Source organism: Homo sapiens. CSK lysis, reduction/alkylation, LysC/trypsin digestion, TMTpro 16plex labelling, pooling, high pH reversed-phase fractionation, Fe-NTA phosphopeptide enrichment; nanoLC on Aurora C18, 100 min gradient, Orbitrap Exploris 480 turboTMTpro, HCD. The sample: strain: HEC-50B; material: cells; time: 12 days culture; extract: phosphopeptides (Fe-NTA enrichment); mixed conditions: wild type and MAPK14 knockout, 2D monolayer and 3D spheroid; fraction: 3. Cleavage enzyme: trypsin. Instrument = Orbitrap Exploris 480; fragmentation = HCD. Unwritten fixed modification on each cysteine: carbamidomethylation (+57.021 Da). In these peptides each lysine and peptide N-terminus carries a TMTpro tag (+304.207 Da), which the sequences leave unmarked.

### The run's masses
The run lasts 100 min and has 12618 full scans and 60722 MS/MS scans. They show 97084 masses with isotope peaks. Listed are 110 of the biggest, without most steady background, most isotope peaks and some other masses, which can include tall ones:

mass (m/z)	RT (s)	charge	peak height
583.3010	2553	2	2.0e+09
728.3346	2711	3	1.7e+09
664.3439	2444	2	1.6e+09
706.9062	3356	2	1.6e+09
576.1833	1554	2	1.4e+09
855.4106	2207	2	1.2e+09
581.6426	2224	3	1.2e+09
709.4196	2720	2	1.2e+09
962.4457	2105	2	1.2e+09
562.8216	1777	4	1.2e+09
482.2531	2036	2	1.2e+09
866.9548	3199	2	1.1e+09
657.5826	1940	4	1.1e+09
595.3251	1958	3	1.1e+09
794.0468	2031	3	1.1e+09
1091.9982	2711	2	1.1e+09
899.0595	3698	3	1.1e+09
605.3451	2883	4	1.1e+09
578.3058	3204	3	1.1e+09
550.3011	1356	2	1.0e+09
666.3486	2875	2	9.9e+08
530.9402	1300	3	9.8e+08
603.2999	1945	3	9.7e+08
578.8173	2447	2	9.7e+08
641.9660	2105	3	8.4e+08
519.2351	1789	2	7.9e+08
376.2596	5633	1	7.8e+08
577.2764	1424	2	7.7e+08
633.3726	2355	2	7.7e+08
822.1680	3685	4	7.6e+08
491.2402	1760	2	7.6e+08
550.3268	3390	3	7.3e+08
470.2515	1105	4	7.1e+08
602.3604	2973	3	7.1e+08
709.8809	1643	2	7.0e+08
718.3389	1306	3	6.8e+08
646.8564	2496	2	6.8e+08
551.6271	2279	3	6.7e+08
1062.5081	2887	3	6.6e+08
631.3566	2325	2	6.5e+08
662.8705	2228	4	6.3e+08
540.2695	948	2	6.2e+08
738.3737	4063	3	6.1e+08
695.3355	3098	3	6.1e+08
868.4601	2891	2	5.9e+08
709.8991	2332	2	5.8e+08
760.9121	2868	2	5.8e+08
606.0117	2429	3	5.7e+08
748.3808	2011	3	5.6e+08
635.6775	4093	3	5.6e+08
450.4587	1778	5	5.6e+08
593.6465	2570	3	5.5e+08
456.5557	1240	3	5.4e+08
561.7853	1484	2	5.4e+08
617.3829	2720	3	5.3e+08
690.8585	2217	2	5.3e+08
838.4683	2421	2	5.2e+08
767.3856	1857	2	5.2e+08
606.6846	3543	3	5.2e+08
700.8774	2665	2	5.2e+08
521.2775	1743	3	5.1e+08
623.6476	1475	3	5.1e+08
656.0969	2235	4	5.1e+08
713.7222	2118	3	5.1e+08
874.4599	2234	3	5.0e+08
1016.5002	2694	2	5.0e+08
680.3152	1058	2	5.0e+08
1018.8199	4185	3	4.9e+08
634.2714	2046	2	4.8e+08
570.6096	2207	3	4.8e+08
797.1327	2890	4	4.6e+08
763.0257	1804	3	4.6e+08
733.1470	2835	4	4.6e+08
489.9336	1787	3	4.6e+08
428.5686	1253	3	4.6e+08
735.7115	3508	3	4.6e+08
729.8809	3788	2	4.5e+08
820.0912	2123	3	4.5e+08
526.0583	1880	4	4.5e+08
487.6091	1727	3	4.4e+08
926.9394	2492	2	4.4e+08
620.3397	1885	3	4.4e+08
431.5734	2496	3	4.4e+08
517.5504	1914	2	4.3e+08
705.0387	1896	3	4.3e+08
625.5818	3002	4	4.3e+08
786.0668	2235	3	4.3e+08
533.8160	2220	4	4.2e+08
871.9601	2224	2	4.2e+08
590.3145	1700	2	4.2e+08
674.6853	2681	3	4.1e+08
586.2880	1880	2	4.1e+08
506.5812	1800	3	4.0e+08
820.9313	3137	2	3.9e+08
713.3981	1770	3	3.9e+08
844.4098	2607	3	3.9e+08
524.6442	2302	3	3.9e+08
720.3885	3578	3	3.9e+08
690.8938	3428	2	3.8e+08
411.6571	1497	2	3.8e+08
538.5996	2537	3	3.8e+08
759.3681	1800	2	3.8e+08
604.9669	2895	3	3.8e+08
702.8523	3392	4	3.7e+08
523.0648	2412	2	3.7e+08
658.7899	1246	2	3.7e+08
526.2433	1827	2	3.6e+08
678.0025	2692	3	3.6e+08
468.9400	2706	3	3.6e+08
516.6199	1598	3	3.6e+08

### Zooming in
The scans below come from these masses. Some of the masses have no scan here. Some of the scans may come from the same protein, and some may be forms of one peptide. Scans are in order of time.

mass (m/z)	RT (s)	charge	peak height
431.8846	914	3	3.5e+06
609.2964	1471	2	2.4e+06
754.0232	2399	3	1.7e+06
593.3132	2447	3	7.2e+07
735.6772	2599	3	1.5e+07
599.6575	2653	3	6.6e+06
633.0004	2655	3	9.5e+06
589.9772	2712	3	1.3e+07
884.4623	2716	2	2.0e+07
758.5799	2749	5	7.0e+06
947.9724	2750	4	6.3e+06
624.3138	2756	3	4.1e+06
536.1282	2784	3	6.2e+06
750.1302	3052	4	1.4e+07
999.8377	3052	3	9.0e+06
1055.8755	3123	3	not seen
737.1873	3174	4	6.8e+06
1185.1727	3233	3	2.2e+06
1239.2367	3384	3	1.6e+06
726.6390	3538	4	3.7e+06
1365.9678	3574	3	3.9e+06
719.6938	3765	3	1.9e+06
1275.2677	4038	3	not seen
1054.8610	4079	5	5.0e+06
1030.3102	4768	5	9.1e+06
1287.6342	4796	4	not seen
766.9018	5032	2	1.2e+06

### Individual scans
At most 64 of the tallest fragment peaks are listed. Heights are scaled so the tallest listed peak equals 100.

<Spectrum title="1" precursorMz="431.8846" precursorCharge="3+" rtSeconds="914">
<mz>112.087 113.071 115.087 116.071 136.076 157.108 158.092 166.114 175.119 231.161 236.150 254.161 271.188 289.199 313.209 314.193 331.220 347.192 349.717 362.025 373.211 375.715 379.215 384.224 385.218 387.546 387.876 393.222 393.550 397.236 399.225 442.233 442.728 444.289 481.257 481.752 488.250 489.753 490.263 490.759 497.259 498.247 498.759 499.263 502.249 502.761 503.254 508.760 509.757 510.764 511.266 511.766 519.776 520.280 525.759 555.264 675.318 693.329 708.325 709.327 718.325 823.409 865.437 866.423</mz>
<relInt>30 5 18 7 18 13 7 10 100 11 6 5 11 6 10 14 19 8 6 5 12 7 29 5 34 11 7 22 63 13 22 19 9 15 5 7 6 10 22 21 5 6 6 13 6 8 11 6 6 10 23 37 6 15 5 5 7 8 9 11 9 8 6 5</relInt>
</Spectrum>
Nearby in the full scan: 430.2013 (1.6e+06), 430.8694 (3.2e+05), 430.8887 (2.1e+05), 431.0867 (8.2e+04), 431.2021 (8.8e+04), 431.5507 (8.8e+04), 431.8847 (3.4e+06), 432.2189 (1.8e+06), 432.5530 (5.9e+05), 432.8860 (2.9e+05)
Annotated peaks:
ion	m/z
imm R-NH3	112.087
imm Y	136.076
y1-H2O	157.108
y1-NH3	158.092
y2^2	166.114
y1	175.119
b1^2	231.161
y2-H2O	313.209
y2-NH3	314.193
y2	331.220
b4-H3PO4^2	375.715
parent-H3PO4^3	399.225
b5-H3PO4	865.437
Top candidate: RYGS[+79.9663]DRR
Conf.: 0.95

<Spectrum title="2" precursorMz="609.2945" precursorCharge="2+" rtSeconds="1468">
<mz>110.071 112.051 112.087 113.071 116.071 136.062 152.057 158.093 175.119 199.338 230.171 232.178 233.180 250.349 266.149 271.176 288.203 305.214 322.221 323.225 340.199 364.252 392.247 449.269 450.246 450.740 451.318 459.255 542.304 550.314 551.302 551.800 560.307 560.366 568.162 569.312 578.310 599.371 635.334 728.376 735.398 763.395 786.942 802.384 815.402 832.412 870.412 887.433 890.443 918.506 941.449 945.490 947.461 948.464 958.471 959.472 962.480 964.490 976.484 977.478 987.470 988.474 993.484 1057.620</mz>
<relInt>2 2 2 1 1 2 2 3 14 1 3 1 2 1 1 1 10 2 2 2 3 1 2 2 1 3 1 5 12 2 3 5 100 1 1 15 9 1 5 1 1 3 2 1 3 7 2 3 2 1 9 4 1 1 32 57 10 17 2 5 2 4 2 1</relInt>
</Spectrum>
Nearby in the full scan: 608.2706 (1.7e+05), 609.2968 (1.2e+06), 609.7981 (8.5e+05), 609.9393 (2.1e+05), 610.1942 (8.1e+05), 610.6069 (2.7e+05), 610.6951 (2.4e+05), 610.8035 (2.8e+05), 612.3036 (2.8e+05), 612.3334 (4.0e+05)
Annotated peaks:
ion	m/z
imm R-NH3	112.087
y1-NH3	158.093
y1	175.119
y2-NH3	271.176
y2	288.203
cleaved tag	305.214
a1	364.252
b1	392.247
b2	449.269
y5-H3PO4	542.304
a3	550.314
parent-H3PO4^2	560.307
b3	578.310
b4	635.334
y7-H3PO4	728.376
a5	735.398
b5	763.395
b6-H3PO4	832.412
b7-H3PO4	945.490
Top candidate: SGEGQS[+79.9663]LR
Conf.: 0.99

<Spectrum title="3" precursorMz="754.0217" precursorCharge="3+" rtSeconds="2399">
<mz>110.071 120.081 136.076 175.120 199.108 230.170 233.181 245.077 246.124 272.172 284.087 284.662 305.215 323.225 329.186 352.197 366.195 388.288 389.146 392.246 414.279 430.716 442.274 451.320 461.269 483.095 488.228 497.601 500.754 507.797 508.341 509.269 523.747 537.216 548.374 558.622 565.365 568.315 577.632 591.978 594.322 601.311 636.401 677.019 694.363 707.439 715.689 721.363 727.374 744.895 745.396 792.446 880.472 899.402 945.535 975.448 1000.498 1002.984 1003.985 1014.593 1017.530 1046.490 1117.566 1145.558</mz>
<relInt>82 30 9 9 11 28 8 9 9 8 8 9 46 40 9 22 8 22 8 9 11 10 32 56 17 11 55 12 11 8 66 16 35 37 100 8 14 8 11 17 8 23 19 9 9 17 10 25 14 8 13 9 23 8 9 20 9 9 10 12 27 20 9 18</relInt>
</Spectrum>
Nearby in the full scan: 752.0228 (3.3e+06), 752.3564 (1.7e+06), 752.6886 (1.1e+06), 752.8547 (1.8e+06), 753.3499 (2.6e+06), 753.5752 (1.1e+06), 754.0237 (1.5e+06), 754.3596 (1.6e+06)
Annotated peaks: none
Top candidate: not identified

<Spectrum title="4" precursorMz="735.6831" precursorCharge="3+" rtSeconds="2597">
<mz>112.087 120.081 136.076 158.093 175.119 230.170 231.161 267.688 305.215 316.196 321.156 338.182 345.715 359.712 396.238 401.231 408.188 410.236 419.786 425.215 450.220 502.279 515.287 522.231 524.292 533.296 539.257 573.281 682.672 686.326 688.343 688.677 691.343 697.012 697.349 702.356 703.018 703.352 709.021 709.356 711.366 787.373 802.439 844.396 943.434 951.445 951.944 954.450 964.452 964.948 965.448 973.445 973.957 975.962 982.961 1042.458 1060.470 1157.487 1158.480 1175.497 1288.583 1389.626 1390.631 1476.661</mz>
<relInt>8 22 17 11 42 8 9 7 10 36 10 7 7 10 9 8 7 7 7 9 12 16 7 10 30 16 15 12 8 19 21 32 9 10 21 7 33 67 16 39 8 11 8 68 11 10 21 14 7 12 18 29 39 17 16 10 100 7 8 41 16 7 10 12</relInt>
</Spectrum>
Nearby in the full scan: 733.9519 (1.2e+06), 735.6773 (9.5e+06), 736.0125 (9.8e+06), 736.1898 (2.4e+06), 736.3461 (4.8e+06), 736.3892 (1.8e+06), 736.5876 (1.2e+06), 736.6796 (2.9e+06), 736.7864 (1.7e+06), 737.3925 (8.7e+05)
Annotated peaks:
ion	m/z
imm R-NH3	112.087
imm F	120.081
imm Y	136.076
y1-NH3	158.093
y1	175.119
b1^2	231.161
cleaved tag	305.215
b3-H3PO4^2	316.196
y2-NH3	321.156
y2	338.182
b4-H3PO4^2	359.712
y3-NH3	408.188
b5-H3PO4^2	410.236
y3	425.215
b5-H2O^2	450.220
y4-NH3	522.231
b7-H3PO4^2	524.292
y4	539.257
b7^2	573.281
y5	686.326
parent-H3PO4^3	703.018
parent-H3PO4^3 M+1	703.352
b11-H3PO4^2	711.366
y6	787.373
y7	844.396
y8	973.445
y9-H2O	1042.458
y9	1060.470
y10-H2O	1157.487
y10-NH3	1158.480
y10	1175.497
y11	1288.583
y12	1389.626
y12 M+1	1390.631
y13	1476.661
Top candidate: RTS[+79.9663]STLDSEGTFNSYR
Conf.: 0.80
Next best: RT[+79.9663]SSTLDSEGTFNSYR 0.10
Same sequence; the site is what is uncertain.

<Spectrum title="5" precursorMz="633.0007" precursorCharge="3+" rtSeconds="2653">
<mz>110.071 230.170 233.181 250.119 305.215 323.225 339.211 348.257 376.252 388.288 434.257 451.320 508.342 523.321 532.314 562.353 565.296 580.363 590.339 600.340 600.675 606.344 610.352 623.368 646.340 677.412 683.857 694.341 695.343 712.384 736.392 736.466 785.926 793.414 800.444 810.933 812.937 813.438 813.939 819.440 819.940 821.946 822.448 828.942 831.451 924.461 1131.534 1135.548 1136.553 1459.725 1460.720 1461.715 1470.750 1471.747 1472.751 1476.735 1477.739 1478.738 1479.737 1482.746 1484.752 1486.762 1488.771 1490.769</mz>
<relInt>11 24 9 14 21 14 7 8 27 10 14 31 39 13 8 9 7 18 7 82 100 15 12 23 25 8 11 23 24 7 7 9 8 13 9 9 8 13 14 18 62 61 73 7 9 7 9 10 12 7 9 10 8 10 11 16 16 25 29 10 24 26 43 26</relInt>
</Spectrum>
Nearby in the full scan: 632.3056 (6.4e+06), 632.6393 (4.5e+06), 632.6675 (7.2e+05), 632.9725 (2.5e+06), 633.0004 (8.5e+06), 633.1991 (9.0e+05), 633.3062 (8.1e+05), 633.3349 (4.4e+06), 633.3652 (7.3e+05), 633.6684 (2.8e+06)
Annotated peaks:
ion	m/z
cleaved tag	305.215
a1	348.257
b1	376.252
y1	451.320
y2	508.342
b2	523.321
y7^2	532.314
parent-H3PO4^3	600.340
parent-H3PO4^3 M+1	600.675
y3-NH3	606.344
b3	610.352
y3	623.368
b10-H3PO4^2	646.340
y11-H3PO4^2	712.384
b5-H3PO4	736.392
b6-H3PO4	793.414
Top candidate: AFSGS[+79.9663]GNRLDGK
Conf.: 0.95

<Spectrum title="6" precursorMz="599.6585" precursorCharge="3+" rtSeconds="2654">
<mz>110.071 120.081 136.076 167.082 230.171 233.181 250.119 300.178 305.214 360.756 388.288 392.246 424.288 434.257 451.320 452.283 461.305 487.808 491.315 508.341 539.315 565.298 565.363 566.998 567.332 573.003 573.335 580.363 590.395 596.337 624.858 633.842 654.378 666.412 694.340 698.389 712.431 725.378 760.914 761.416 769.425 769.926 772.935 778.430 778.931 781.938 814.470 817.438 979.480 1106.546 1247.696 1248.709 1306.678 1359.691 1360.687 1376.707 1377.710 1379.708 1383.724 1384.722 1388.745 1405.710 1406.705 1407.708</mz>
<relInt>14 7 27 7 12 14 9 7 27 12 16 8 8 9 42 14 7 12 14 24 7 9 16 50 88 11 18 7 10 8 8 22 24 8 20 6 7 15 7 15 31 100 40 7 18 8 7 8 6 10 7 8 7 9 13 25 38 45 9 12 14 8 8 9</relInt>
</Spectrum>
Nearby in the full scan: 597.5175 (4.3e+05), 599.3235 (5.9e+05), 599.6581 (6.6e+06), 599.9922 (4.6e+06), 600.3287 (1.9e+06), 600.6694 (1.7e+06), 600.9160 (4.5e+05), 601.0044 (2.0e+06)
Annotated peaks:
ion	m/z
imm F	120.081
cleaved tag	305.214
y3^2	360.756
a1	424.288
y1	451.320
b1	452.283
y6-H3PO4^2	487.808
b2	539.315
parent-H3PO4^3	566.998
parent-H3PO4^3 M+1	567.332
y2-NH3	590.395
b3	596.337
b4	725.378
b7-H3PO4	979.480
y9-H3PO4	1247.696
y9-H3PO4 M+1	1248.709
Top candidate: FSGEGQS[+79.9663]LRK
Conf.: 0.99

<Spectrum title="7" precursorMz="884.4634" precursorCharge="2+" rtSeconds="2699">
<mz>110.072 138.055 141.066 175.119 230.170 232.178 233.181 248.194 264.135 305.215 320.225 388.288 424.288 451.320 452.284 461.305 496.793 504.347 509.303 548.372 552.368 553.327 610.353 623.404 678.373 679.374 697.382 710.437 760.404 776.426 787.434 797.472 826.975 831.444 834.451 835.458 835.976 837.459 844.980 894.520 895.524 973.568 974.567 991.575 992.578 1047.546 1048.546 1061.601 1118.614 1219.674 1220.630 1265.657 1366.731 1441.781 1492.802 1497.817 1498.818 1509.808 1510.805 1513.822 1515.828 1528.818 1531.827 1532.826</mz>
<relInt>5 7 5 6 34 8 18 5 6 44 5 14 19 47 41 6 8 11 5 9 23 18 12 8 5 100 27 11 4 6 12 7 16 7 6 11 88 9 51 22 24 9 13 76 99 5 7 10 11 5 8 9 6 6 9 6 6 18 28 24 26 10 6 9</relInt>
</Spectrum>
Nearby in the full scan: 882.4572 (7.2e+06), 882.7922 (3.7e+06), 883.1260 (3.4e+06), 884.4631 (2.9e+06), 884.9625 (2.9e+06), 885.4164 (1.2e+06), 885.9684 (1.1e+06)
Annotated peaks:
ion	m/z
cleaved tag	305.215
a1	424.288
y1	451.320
b1	452.284
y2	552.368
b2	553.327
b3	610.353
y3	623.404
b4-H3PO4	679.374
y4	710.437
b5-H3PO4	776.426
y5	797.472
y6	894.520
y6 M+1	895.524
y7-H2O	973.568
y7	991.575
b8-H3PO4	1047.546
Top candidate: FTGS[+79.9663]PPSSATK
Conf.: 0.99

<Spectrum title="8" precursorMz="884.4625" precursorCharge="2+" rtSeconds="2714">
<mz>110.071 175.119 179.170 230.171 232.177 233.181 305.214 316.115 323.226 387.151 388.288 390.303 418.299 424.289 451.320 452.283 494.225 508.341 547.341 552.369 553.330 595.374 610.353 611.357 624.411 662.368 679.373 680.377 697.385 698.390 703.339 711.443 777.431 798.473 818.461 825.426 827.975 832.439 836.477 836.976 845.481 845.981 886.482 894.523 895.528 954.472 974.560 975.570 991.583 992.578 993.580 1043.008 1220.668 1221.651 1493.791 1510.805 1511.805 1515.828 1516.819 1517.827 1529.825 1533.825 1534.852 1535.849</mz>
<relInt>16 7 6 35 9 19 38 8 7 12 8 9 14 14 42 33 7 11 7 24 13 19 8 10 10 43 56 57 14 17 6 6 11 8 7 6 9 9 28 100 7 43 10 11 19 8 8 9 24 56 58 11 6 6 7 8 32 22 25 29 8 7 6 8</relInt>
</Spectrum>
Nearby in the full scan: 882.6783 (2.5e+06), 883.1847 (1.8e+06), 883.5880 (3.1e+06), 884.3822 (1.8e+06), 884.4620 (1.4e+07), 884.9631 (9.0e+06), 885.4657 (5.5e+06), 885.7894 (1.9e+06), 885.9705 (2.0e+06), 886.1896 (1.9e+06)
Same precursor as scan 7 and at about the same time. The peaks in common include scan 7's b1, b2, b3, y1, y2, y6 and y7.
Annotated peaks:
ion	m/z
cleaved tag	305.214
a1	424.289
y1	451.320
b1	452.283
y2	552.369
b2	553.330
b3	610.353
b4-H3PO4	679.373
y6	894.523
y7	991.583
Top candidate: FTGS[+79.9663]PPSSATK
Conf.: 0.98

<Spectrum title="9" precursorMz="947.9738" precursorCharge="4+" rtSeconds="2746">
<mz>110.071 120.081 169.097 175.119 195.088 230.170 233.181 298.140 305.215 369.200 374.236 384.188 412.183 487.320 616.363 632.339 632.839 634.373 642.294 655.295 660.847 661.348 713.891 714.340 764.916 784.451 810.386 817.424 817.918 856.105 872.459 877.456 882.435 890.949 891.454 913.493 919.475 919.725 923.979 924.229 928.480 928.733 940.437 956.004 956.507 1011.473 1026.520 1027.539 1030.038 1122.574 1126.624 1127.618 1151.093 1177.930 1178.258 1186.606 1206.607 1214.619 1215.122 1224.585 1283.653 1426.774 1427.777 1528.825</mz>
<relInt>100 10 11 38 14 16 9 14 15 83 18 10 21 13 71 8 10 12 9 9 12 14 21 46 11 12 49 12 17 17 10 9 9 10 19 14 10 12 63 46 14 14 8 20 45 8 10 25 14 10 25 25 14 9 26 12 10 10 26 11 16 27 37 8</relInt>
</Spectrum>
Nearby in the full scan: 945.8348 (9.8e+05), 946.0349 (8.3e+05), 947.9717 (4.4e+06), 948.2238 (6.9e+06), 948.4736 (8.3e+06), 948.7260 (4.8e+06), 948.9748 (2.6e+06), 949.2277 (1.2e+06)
Annotated peaks:
ion	m/z
imm H	110.071
imm F	120.081
PA internal	169.097
y1	175.119
HG internal	195.088
EPA internal	298.140
cleaved tag	305.215
y3	369.200
PASQ internal	384.188
PAEN internal	412.183
b2-H3PO4	487.320
b3-H3PO4	616.363
b9-H3PO4^2	632.339
b9-H3PO4^2 M+1	632.839
y6	642.294
b10-H3PO4^2	660.847
b10-H3PO4^2 M+1	661.348
y11^2	713.891
b3	714.340
b5-H3PO4	784.451
y8	810.386
b15-H3PO4^2	817.424
b15-H3PO4^2 M+1	817.918
b5	882.435
b16-H3PO4^2	890.949
b16-H3PO4^2 M+1	891.454
b6-H3PO4	913.493
y16^2	956.004
y16^2 M+1	956.507
b6	1011.473
b7-H3PO4	1027.539
y23^2	1214.619
y23^2 M+1	1215.122
b8	1224.585
y11	1426.774
y11 M+1	1427.777
Top candidate: S[+79.9663]LEPAENVHGAGGGAFPASQTPSKPASADGHR
Conf.: 0.90

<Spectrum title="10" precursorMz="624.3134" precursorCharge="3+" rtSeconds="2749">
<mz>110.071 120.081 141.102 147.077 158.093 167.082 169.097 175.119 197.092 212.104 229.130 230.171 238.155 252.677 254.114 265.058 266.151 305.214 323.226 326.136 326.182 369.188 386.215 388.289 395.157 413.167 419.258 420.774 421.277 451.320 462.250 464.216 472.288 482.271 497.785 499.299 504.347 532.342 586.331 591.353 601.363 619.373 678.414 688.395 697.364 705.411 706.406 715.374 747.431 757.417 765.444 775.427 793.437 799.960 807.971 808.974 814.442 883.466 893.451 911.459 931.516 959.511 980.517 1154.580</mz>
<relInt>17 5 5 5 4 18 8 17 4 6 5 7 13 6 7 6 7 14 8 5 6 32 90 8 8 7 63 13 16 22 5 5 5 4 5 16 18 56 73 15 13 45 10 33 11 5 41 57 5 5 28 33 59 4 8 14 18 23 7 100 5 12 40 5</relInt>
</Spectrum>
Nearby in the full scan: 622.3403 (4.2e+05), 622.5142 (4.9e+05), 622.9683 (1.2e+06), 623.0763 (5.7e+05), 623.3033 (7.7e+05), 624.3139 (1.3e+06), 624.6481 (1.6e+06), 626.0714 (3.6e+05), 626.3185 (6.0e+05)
Annotated peaks:
ion	m/z
y1-NH3	158.093
y1	175.119
PGG internal	212.104
PS[+79.9663] internal	265.058
cleaved tag	305.214
y4-NH3	369.188
y4	386.215
b1	419.258
y5-NH3	482.271
y5	499.299
a2	504.347
b2	532.342
y6	586.331
b3-H2O	601.363
b3	619.373
a4	678.414
b4-H2O	688.395
y7-H2O	697.364
b4	706.406
y7	715.374
a5	765.444
b5-H2O	775.427
b5	793.437
y8	814.442
y9-H3PO4	883.466
b7-H3PO4	959.511
y10-H3PO4	980.517
y12-H3PO4	1154.580
Top candidate: NISSSPS[+79.9663]VESLPGGR
Conf.: 0.99

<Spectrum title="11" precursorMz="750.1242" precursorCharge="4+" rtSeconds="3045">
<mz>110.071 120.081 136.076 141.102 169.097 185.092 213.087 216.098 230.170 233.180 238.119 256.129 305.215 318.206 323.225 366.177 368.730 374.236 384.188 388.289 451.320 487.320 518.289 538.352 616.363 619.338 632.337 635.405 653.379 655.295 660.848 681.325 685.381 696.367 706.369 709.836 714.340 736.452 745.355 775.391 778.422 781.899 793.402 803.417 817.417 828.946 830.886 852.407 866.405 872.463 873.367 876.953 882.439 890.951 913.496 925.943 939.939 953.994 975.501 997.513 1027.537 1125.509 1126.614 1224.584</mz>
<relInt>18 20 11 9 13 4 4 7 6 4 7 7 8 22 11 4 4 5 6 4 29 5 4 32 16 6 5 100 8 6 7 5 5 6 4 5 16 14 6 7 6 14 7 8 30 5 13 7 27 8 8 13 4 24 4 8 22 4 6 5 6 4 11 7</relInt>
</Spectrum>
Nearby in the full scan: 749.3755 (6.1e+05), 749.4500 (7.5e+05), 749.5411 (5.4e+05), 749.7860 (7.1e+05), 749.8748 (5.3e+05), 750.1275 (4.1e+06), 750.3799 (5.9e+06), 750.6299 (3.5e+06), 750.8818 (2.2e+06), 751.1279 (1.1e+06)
Annotated peaks:
ion	m/z
imm H	110.071
imm F	120.081
PA-CO internal	141.102
PA internal	169.097
PS internal	185.092
SQ internal	216.098
PAS-H2O internal	238.119
PAS internal	256.129
cleaved tag	305.215
y3^2	318.206
y4^2	368.730
PASQ internal	384.188
y1	451.320
b2-H3PO4	487.320
y2	538.352
b3-H3PO4	616.363
b9-H3PO4^2	632.337
y3	635.405
b10-H3PO4^2	660.848
b9^2	681.325
b11-H3PO4^2	696.367
b10^2	709.836
b3	714.340
y4	736.452
b11^2	745.355
b14-H3PO4^2	781.899
b15-H3PO4^2	817.417
b14^2	830.886
b15^2	866.405
b16-H3PO4^2	890.951
b6-H3PO4	913.496
b16^2	939.939
b7-H3PO4	1027.537
b7	1125.509
b8-H3PO4	1126.614
b8	1224.584
Top candidate: S[+79.9663]LEPAENVHGAGGGAFPASQTPSK
Conf.: 0.90

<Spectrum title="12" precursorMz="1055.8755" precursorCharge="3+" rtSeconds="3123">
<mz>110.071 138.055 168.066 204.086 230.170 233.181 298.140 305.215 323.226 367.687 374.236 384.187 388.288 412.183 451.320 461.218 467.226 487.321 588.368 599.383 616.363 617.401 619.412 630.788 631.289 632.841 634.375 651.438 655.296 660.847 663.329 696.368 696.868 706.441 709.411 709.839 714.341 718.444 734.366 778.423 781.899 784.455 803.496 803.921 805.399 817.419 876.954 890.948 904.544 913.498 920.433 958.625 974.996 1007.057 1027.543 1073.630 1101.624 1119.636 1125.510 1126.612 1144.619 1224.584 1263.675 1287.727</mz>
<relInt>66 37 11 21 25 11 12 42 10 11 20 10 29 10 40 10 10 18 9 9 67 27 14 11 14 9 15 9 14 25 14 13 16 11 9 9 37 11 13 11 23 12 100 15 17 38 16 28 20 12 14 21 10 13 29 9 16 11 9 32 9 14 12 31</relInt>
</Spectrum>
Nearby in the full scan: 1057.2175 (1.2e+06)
Against scan 11, the neutral mass is about 168.14 Da heavier. The peaks in common include that scan's b3, b7, b8 and b10^2.
Annotated peaks:
ion	m/z
imm H	110.071
EPA internal	298.140
cleaved tag	305.215
PASQ internal	384.187
PAEN internal	412.183
b2-H3PO4	487.321
b3-H3PO4	616.363
y3	619.412
b10-H3PO4^2	660.847
b11-H3PO4^2	696.368
b11-H3PO4^2 M+1	696.868
y4	706.441
b10^2	709.839
b3	714.341
TPSK internal	718.444
b14-H3PO4^2	781.899
b5-H3PO4	784.455
y5	803.496
b15-H3PO4^2	817.419
b16-H3PO4^2	890.948
y6	904.544
b6-H3PO4	913.498
b18-H3PO4^2	974.996
b7-H3PO4	1027.543
y8-H2O	1101.624
y8	1119.636
b7	1125.510
b8-H3PO4	1126.612
b8	1224.584
b9-H3PO4	1263.675
y10	1287.727
Top candidate: S[+79.9663]LEPAENVHGAGGGAFPASQTPSKPA
Conf.: 0.90

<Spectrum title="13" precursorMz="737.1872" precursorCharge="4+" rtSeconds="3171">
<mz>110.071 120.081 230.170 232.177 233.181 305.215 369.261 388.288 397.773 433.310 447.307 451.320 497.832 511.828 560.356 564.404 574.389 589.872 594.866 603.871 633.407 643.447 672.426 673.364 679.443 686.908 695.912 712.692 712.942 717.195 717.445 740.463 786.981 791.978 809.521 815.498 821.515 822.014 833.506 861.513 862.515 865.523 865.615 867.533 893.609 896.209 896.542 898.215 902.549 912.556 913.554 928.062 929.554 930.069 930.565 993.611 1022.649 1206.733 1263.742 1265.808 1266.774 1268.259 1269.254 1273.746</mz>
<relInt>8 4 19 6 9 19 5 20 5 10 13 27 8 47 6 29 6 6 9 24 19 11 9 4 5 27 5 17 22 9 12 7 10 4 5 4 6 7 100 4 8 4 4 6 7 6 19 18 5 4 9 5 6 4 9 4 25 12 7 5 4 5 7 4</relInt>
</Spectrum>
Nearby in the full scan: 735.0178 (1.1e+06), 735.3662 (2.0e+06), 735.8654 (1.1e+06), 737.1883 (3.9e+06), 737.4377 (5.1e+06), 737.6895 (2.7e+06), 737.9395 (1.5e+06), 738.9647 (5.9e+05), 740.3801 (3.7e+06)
Annotated peaks:
ion	m/z
cleaved tag	305.215
b1^2	369.261
b2^2	397.773
y1-H2O	433.310
b3^2	447.307
y1	451.320
b4^2	511.828
b5^2	560.356
y2	564.404
b6-H2O^2	594.866
b6^2	603.871
y6^2	633.407
PIK internal	643.447
b8-H3PO4^2	686.908
parent-H3PO4^4	712.692
parent-H3PO4^4 M+1	712.942
b10-H3PO4^2	791.978
y5-H2O	815.498
y10-H3PO4^2	821.515
y10-H3PO4^2 M+1	822.014
y5	833.506
a3	865.615
b3	893.609
y12-H3PO4^2	913.554
b4	1022.649
b6	1206.733
y6	1265.808
Top candidate: KGVEPSPS[+79.9663]PIKPGDIK
Conf.: 0.99

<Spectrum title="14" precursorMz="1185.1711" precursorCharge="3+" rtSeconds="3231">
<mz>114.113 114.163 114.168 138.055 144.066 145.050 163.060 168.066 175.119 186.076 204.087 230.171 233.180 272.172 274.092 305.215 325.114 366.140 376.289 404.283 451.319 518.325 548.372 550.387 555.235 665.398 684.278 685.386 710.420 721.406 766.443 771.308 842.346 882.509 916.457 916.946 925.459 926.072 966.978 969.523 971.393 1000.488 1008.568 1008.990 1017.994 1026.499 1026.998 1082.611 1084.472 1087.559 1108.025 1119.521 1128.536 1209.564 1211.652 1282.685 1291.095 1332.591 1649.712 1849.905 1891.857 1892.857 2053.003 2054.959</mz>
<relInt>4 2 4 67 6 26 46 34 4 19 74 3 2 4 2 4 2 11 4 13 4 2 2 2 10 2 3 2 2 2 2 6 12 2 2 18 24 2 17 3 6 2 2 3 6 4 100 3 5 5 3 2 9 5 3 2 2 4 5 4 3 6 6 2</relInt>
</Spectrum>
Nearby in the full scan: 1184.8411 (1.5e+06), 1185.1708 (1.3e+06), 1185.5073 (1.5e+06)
Annotated peaks:
ion	m/z
HexNAc fragment oxonium	138.055
HexNAc fragment oxonium	144.066
HexNAc-2H2O oxonium	168.066
y1	175.119
HexNAc-H2O oxonium	186.076
HexNAc oxonium	204.087
cleaved tag	305.215
HexHexNAc oxonium	366.140
a1	376.289
b1	404.283
b2	518.325
y4	555.235
b3	665.398
y5	684.278
b4	766.443
y6	771.308
y7	842.346
Y0^2	925.459
y8	971.393
b6	1008.568
Y1^2	1026.998
y9	1084.472
Y2^2	1128.536
Y3^2	1209.564
y11	1332.591
Y0	1849.905
Y1	2053.003
Top candidate: VN[+1702.5813]FTLEASEGCYR with an M+1 precursor
Conf.: 0.90

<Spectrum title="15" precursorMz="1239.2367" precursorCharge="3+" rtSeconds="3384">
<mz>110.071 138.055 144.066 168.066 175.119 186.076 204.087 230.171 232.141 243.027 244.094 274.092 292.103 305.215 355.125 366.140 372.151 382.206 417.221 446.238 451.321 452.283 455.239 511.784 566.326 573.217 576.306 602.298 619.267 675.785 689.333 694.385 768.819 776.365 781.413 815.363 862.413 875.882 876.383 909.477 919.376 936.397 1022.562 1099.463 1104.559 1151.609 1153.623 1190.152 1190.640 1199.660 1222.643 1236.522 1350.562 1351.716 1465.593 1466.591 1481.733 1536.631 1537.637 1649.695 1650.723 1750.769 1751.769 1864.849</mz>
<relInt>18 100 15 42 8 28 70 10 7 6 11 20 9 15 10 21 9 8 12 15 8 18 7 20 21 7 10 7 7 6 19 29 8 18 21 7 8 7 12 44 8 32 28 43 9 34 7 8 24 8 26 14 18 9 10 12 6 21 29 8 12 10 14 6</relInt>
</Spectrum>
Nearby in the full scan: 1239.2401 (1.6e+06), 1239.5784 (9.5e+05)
Annotated peaks:
ion	m/z
imm H	110.071
y1	175.119
y2	232.141
EN internal	244.094
cleaved tag	305.215
NEQ internal	372.151
y4	417.221
b1	452.283
b2	566.326
y6	602.298
y12^2	675.785
y7	689.333
b3	694.385
y14^2	768.819
y8	776.365
b4	781.413
y16^2	875.882
y16^2 M+1	876.383
b5	909.477
y9-NH3	919.376
y9	936.397
b6	1022.562
y10	1099.463
b7	1151.609
b8	1222.643
y11	1236.522
y12	1350.562
y13	1465.593
y13 M+1	1466.591
y14	1536.631
y14 M+1	1537.637
y15	1649.695
y16	1750.769
y16 M+1	1751.769
Top candidate: FNQSQLEAEENEQITIADNHYCSSGQGQGR with an M+1 precursor
Conf.: 0.70
Next best: FNQSQLEAEENEQ[+0.9840]ITIADNHYCSSGQGQGR 0.15; FNQSQLEAEEN[+0.9840]EQITIADNHYCSSGQGQGR 0.15
Deamidation and a 13C precursor both add about 1 Da.

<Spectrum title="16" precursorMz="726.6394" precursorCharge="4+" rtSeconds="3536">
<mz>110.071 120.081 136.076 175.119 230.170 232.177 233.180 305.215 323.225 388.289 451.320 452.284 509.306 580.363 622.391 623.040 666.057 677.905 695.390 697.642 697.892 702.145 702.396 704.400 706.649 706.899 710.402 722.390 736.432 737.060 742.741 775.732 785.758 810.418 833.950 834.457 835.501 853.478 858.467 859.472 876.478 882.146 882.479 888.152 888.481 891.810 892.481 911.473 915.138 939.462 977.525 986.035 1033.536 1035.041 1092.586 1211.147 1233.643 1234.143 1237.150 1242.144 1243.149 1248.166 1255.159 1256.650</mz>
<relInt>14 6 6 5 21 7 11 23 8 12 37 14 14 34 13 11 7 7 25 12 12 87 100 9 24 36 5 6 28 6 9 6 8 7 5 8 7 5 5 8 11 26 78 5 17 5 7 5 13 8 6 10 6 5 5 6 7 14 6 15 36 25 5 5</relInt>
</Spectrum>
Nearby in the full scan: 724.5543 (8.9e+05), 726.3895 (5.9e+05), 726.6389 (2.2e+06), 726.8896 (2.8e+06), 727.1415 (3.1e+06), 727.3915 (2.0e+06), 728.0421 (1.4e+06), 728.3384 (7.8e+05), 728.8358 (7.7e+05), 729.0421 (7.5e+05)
Annotated peaks:
ion	m/z
imm F	120.081
cleaved tag	305.215
y1	451.320
b1	452.284
b2	509.306
y2	580.363
b3	622.391
y3	695.390
parent-H3PO4^4	702.145
parent-H3PO4^4 M+1	702.396
parent-NH3^4	722.390
b4	736.432
b14^3	737.060
y4	810.418
b5	835.501
y5	939.462
y12-H3PO4^2	986.035
y14-H3PO4^2	1092.586
Top candidate: FGLNVSS[+79.9663]ISRKSEDDEK
Conf.: 0.30
Next best: FGLNVS[+79.9663]SISRKSEDDEK 0.25; FGLNVSSISRKS[+79.9663]EDDEK 0.20; FGLNVSSIS[+79.9663]RKSEDDEK 0.20
Same sequence; the site is what is uncertain.

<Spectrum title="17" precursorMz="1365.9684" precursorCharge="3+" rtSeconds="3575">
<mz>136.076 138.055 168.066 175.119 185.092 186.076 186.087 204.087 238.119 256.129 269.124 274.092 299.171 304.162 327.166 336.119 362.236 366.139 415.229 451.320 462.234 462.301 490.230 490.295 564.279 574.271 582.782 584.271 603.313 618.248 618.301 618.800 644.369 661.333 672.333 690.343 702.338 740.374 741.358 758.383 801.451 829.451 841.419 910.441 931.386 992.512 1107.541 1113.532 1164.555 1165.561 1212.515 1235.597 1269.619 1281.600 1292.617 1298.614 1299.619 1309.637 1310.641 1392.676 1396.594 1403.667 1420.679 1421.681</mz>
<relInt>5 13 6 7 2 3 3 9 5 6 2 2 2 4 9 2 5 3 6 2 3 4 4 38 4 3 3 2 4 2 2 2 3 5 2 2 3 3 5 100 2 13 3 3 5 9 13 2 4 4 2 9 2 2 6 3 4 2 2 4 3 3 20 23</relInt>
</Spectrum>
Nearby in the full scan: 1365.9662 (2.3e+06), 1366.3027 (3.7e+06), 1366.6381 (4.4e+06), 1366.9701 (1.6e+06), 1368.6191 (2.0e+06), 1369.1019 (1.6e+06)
Annotated peaks:
ion	m/z
imm Y	136.076
y1	175.119
PS internal	185.092
NA internal	186.087
PSA-H2O internal	238.119
PSA internal	256.129
PGN internal	269.124
GAVA internal	299.171
y2	304.162
PSAA internal	327.166
YDG internal	336.119
b1	362.236
a2	462.301
PSAAY internal	490.230
b2	490.295
y4	564.279
PPPYE internal	584.271
PSAAYL internal	603.313
PGNAYD internal	618.248
b4	644.369
y5	661.333
y6-H2O	740.374
y6-NH3	741.358
y6	758.383
a6	801.451
b6	829.451
y7-H3PO4	841.419
b7	992.512
b8	1107.541
y10-H3PO4	1113.532
b9	1164.555
b9 M+1	1165.561
b10	1235.597
b11	1292.617
y12-H3PO4	1298.614
y12-H3PO4 M+1	1299.619
a12	1392.676
y12	1396.594
b12	1420.679
b12 M+1	1421.681
Top candidate: GQPGNAYDGAGQPSAAYLSM[+15.9949]SQGAVANANST[+79.9663]PPPYER with an M+1 precursor
Conf.: 0.75
Next best: GQPGNAYDGAGQPSAAYLSM[+15.9949]SQGAVANANS[+79.9663]TPPPYER with an M+1 precursor 0.15
Same sequence; the site is what is uncertain.

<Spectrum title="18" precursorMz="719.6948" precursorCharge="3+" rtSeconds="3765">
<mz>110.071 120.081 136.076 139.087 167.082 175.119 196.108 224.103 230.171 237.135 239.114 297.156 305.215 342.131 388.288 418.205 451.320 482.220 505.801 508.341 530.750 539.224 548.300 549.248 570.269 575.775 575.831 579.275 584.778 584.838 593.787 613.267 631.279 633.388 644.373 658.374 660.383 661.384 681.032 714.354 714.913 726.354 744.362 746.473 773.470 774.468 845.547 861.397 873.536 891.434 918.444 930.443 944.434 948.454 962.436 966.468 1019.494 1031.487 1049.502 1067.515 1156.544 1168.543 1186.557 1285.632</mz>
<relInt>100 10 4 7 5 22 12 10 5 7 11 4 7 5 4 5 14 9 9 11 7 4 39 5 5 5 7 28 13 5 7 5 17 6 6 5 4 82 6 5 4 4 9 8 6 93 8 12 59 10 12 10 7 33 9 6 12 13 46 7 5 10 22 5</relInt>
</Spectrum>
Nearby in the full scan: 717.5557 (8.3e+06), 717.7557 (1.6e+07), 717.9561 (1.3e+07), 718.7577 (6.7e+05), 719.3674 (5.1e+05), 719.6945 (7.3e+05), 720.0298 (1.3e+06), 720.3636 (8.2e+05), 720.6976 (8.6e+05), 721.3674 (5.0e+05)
Annotated peaks:
ion	m/z
imm H	110.071
imm F	120.081
y1	175.119
VH internal	237.135
HT internal	239.114
cleaved tag	305.215
y3	418.205
b7^2	505.801
b3	548.300
b9-H2O^2	575.831
b9^2	584.838
y11-H3PO4^2	593.787
y6-H3PO4	631.279
a4	633.388
b10^2	658.374
b4	661.384
b11^2	714.913
y7-H3PO4	744.362
a5	746.473
b5	774.468
a6	845.547
y15-NH3^2	861.397
b6	873.536
y8-H3PO4	891.434
y9-H3PO4	948.454
y10-H3PO4	1049.502
y11-H3PO4	1186.557
y12-H3PO4	1285.632
Top candidate: GGELLVHTGFLGSS[+79.9663]QDR
Conf.: 0.60
Next best: GGELLVHTGFLGS[+79.9663]SQDR 0.35
Same sequence; the site is what is uncertain.

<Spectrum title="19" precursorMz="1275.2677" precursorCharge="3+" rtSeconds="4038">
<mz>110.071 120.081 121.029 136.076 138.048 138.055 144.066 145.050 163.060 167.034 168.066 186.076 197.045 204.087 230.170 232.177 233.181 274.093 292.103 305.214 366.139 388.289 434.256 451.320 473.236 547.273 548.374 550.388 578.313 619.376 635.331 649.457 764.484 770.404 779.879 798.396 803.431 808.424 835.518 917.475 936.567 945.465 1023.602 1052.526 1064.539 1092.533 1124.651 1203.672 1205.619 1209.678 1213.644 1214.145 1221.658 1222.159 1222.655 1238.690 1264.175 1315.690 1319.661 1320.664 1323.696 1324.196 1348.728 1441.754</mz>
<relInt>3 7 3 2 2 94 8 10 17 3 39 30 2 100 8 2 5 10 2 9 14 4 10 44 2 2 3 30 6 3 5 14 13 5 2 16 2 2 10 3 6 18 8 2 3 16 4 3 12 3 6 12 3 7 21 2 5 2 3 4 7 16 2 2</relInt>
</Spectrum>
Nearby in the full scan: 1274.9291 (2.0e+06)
Annotated peaks:
ion	m/z
imm F	120.081
imm Y	136.076
HexNAc fragment oxonium	138.055
HexNAc fragment oxonium	144.066
HexNAc-2H2O oxonium	168.066
HexNAc-H2O oxonium	186.076
HexNAc oxonium	204.087
cleaved tag	305.214
HexHexNAc oxonium	366.139
b1	434.256
y1	451.320
y2	550.388
b3	578.313
b4	635.331
y3	649.457
y4	764.484
a5	770.404
b5	798.396
y5	835.518
a6	917.475
y6	936.567
b6	945.465
y7	1023.602
a7	1064.539
b7	1092.533
y8	1124.651
b8	1205.619
y9-NH3	1221.658
Y0^2	1222.159
y9	1238.690
b9	1319.661
b9 M+1	1320.664
Y1^2	1323.696
Y1^2 M+1	1324.196
Top candidate: EGSGYFFLNTSTADVVK with an N-glycan of about 1378 Da, composition not settled, taking the precursor as the M+2 isotope peak
Conf.: 0.90

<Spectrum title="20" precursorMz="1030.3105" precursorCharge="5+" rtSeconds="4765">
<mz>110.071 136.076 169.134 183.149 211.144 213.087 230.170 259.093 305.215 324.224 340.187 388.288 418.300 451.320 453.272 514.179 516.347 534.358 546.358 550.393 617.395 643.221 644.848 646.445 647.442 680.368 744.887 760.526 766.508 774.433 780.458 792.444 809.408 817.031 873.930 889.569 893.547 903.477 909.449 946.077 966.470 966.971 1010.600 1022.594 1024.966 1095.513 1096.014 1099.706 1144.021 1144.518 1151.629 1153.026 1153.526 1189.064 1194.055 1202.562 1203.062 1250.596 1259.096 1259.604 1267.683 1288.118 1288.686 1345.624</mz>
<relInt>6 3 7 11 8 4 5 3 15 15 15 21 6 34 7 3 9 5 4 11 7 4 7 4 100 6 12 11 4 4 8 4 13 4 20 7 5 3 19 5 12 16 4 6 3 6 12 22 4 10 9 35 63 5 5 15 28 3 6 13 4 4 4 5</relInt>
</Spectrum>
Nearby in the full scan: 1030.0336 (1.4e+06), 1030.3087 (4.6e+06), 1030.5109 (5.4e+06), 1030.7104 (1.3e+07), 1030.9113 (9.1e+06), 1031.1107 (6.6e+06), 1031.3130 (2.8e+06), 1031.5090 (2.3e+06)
Annotated peaks:
ion	m/z
imm H	110.071
imm Y	136.076
PI-CO internal	183.149
PI internal	211.144
EE internal	259.093
cleaved tag	305.215
y3^2	324.224
PIE internal	340.187
b1	418.300
y1	451.320
PIEL internal	453.272
TK-H2O internal	516.347
TK internal	534.358
b2	546.358
y2	550.393
b3	617.395
b8^2	644.848
y3	647.442
b9^2	680.368
b10^2	744.887
y4	760.526
y8^2	766.508
b4	780.458
EETK internal	792.444
b11^2	809.408
y9^2	817.031
b12^2	873.930
y5	889.569
b5	893.547
b13^2	909.449
y11^2	946.077
b14^2	966.470
b14^2 M+1	966.971
y12^2	1010.600
b6	1022.594
b16^2	1095.513
b16^2 M+1	1096.014
y7	1099.706
b17-H2O^2	1144.021
b17-NH3^2	1144.518
b7	1151.629
b17^2	1153.026
b17^2 M+1	1153.526
b18-NH3^2	1194.055
b18^2	1202.562
b18^2 M+1	1203.062
b19-NH3^2	1250.596
b19^2	1259.096
b19^2 M+1	1259.604
b8	1288.686
Top candidate: LQAYLEEHAEEEANEEDVLGDET[+79.9663]EEEETKPIELPVK
Conf.: 0.95

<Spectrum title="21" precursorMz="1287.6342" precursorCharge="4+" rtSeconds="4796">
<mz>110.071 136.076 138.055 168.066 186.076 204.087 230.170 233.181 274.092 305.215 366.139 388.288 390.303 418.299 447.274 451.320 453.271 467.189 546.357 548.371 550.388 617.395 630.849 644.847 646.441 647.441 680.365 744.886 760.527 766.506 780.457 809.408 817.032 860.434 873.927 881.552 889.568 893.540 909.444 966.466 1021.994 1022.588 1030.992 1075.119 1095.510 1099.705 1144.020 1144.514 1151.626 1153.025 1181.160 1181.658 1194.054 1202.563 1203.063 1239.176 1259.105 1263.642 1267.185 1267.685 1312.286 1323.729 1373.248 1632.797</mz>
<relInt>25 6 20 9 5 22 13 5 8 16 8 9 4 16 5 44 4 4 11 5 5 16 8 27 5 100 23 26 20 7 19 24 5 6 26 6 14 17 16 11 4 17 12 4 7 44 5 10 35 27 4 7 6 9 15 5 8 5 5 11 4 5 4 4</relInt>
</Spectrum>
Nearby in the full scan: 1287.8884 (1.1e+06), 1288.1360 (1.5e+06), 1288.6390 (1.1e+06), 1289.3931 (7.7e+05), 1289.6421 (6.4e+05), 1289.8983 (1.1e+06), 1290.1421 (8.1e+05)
Same neutral mass as scan 20, in a different charge state. Recurring here: that scan's y1, y2, y3, y4, y5, y7, y8^2 and y9^2.
Annotated peaks:
ion	m/z
imm H	110.071
imm Y	136.076
cleaved tag	305.215
a1	390.303
b1	418.299
y1	451.320
PIEL internal	453.271
EEHA internal	467.189
b2	546.357
y2	550.388
b3	617.395
b8^2	644.847
y3	647.441
b9^2	680.365
b10^2	744.886
y4	760.527
y8^2	766.506
b4	780.457
b11^2	809.408
y9^2	817.032
b12^2	873.927
y10^2	881.552
y5	889.568
b5	893.540
b13^2	909.444
b14^2	966.466
b15-H2O^2	1021.994
b6	1022.588
b15^2	1030.992
y13^2	1075.119
b16^2	1095.510
y7	1099.705
b17-H2O^2	1144.020
b17-NH3^2	1144.514
b7	1151.626
b17^2	1153.025
y15-H3PO4^2	1181.160
y15-H3PO4^2 M+1	1181.658
b18-NH3^2	1194.054
b18^2	1202.563
b18^2 M+1	1203.063
b19^2	1259.105
y17-H3PO4^2	1267.185
y17-H3PO4^2 M+1	1267.685
y18-H3PO4^2	1323.729
y19-H3PO4^2	1373.248
Top candidate: LQAYLEEHAEEEANEEDVLGDET[+79.9663]EEEETKPIELPVK
Conf.: 0.95

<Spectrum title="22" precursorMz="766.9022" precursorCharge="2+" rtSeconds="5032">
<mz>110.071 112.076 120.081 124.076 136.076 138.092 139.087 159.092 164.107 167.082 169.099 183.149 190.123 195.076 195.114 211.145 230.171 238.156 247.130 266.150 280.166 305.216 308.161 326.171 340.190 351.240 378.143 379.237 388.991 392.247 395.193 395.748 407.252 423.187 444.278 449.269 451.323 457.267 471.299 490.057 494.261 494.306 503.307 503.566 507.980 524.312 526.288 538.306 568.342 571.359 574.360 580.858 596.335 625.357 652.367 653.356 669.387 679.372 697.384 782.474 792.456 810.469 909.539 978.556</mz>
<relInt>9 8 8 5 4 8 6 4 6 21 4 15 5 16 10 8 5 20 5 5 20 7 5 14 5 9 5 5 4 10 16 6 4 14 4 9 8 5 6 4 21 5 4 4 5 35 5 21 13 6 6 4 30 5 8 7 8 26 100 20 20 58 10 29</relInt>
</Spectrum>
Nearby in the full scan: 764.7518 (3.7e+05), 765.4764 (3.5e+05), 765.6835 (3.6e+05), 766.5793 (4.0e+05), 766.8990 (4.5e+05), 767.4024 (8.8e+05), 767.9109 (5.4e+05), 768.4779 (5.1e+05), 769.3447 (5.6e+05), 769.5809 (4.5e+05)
Annotated peaks:
ion	m/z
imm F	120.081
PL-CO internal	183.149
PL internal	211.145
y2	247.130
cleaved tag	305.216
PLD internal	326.171
S[+79.9663]PL internal	378.143
b1	392.247
b2	449.269
y4	457.267
y5-H3PO4	526.288
a3	568.342
b3	596.335
y6-H3PO4	625.357
a4	669.387
b4-H2O	679.372
b4	697.384
a5	782.474
b5-H2O	792.456
b5	810.469
b6	909.539
b7-H3PO4	978.556
Top candidate: SGFTIVS[+79.9663]PLDI
Conf.: 0.99

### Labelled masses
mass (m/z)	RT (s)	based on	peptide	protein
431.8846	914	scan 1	RYGS[+79.9663]DRR	RBM14
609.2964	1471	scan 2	SGEGQS[+79.9663]LR	UFD1
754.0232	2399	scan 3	not assigned	-
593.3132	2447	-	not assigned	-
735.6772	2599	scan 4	RTS[+79.9663]STLDSEGTFNSYR (site uncertain)	TBC1D5
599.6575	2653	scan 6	FSGEGQS[+79.9663]LRK	UFD1
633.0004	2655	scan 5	AFSGS[+79.9663]GNRLDGK	UFD1
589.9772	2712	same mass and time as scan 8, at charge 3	FTGS[+79.9663]PPSSATK	TBC1D5
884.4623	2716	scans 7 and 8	FTGS[+79.9663]PPSSATK	TBC1D5
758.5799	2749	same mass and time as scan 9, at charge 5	S[+79.9663]LEPAENVHGAGGGAFPASQTPSKPASADGHR	SRC
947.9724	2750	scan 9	S[+79.9663]LEPAENVHGAGGGAFPASQTPSKPASADGHR	SRC
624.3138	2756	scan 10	NISSSPS[+79.9663]VESLPGGR	TBC1D5
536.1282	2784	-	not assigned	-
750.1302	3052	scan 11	S[+79.9663]LEPAENVHGAGGGAFPASQTPSK	SRC
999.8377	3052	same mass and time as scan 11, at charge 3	S[+79.9663]LEPAENVHGAGGGAFPASQTPSK	SRC
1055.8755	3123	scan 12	S[+79.9663]LEPAENVHGAGGGAFPASQTPSKPA	SRC
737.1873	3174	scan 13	KGVEPSPS[+79.9663]PIKPGDIK	UFD1
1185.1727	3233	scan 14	VN[+1702.5813]FTLEASEGCYR with an M+1 precursor	NUP210
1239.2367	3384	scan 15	FNQSQLEAEENEQITIADNHYCSSGQGQGR with an M+1 precursor (uncertain)	TBC1D5
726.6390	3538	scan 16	FGLNVSS[+79.9663]ISRKSEDDEK (site uncertain)	SARNP
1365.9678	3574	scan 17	GQPGNAYDGAGQPSAAYLSM[+15.9949]SQGAVANANST[+79.9663]PPPYER with an M+1 precursor (site uncertain)	RBM14
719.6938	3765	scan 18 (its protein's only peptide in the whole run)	GGELLVHTGFLGSS[+79.9663]QDR (site uncertain)	AGTRAP (rests on one peptide)
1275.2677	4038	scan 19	EGSGYFFLNTSTADVVK plus an N-glycan near 1378 Da; its composition is open, taking the precursor as the M+2 isotope peak	NUP210
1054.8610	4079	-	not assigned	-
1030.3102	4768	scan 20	LQAYLEEHAEEEANEEDVLGDET[+79.9663]EEEETKPIELPVK	SARNP
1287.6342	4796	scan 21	LQAYLEEHAEEEANEEDVLGDET[+79.9663]EEEETKPIELPVK	SARNP
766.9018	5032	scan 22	SGFTIVS[+79.9663]PLDI	TBC1D5

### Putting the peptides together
- Scans 1 and 17: 2 peptides of RNA-binding protein 14 (RBM14, Q96PK6). These scans cover residues 542-578 and 601-607 of its 669 residues.
- Scans 2, 5, 6 and 13: 4 peptides of Ubiquitin recognition factor in ER-associated degradation protein 1 (UFD1, Q92890). These scans cover residues 227-238, 240-255 and 293-302 of its 307 residues.
- Scans 4, 7, 8, 10, 15 and 22: 5 peptides of TBC1 domain family member 5 (TBC1D5, Q92609). These scans cover residues 41-56, 535-549, 551-561, 655-684 and 785-795 of its 795 residues.
- Scans 9, 11 and 12: 3 peptides of Proto-oncogene tyrosine-protein kinase Src (SRC, P12931). These scans cover residues 17-48 of its 536 residues.
- Scans 14 and 19: 2 peptides of Nuclear pore membrane glycoprotein 210 (NUP210, Q8TEM1). These scans cover residues 43-55 and 918-934 of its 1887 residues.
- Scans 16, 20 and 21: 2 peptides of SAP domain-containing ribonucleoprotein (SARNP, P82979). These scans cover residues 38-73 and 157-173 of its 210 residues.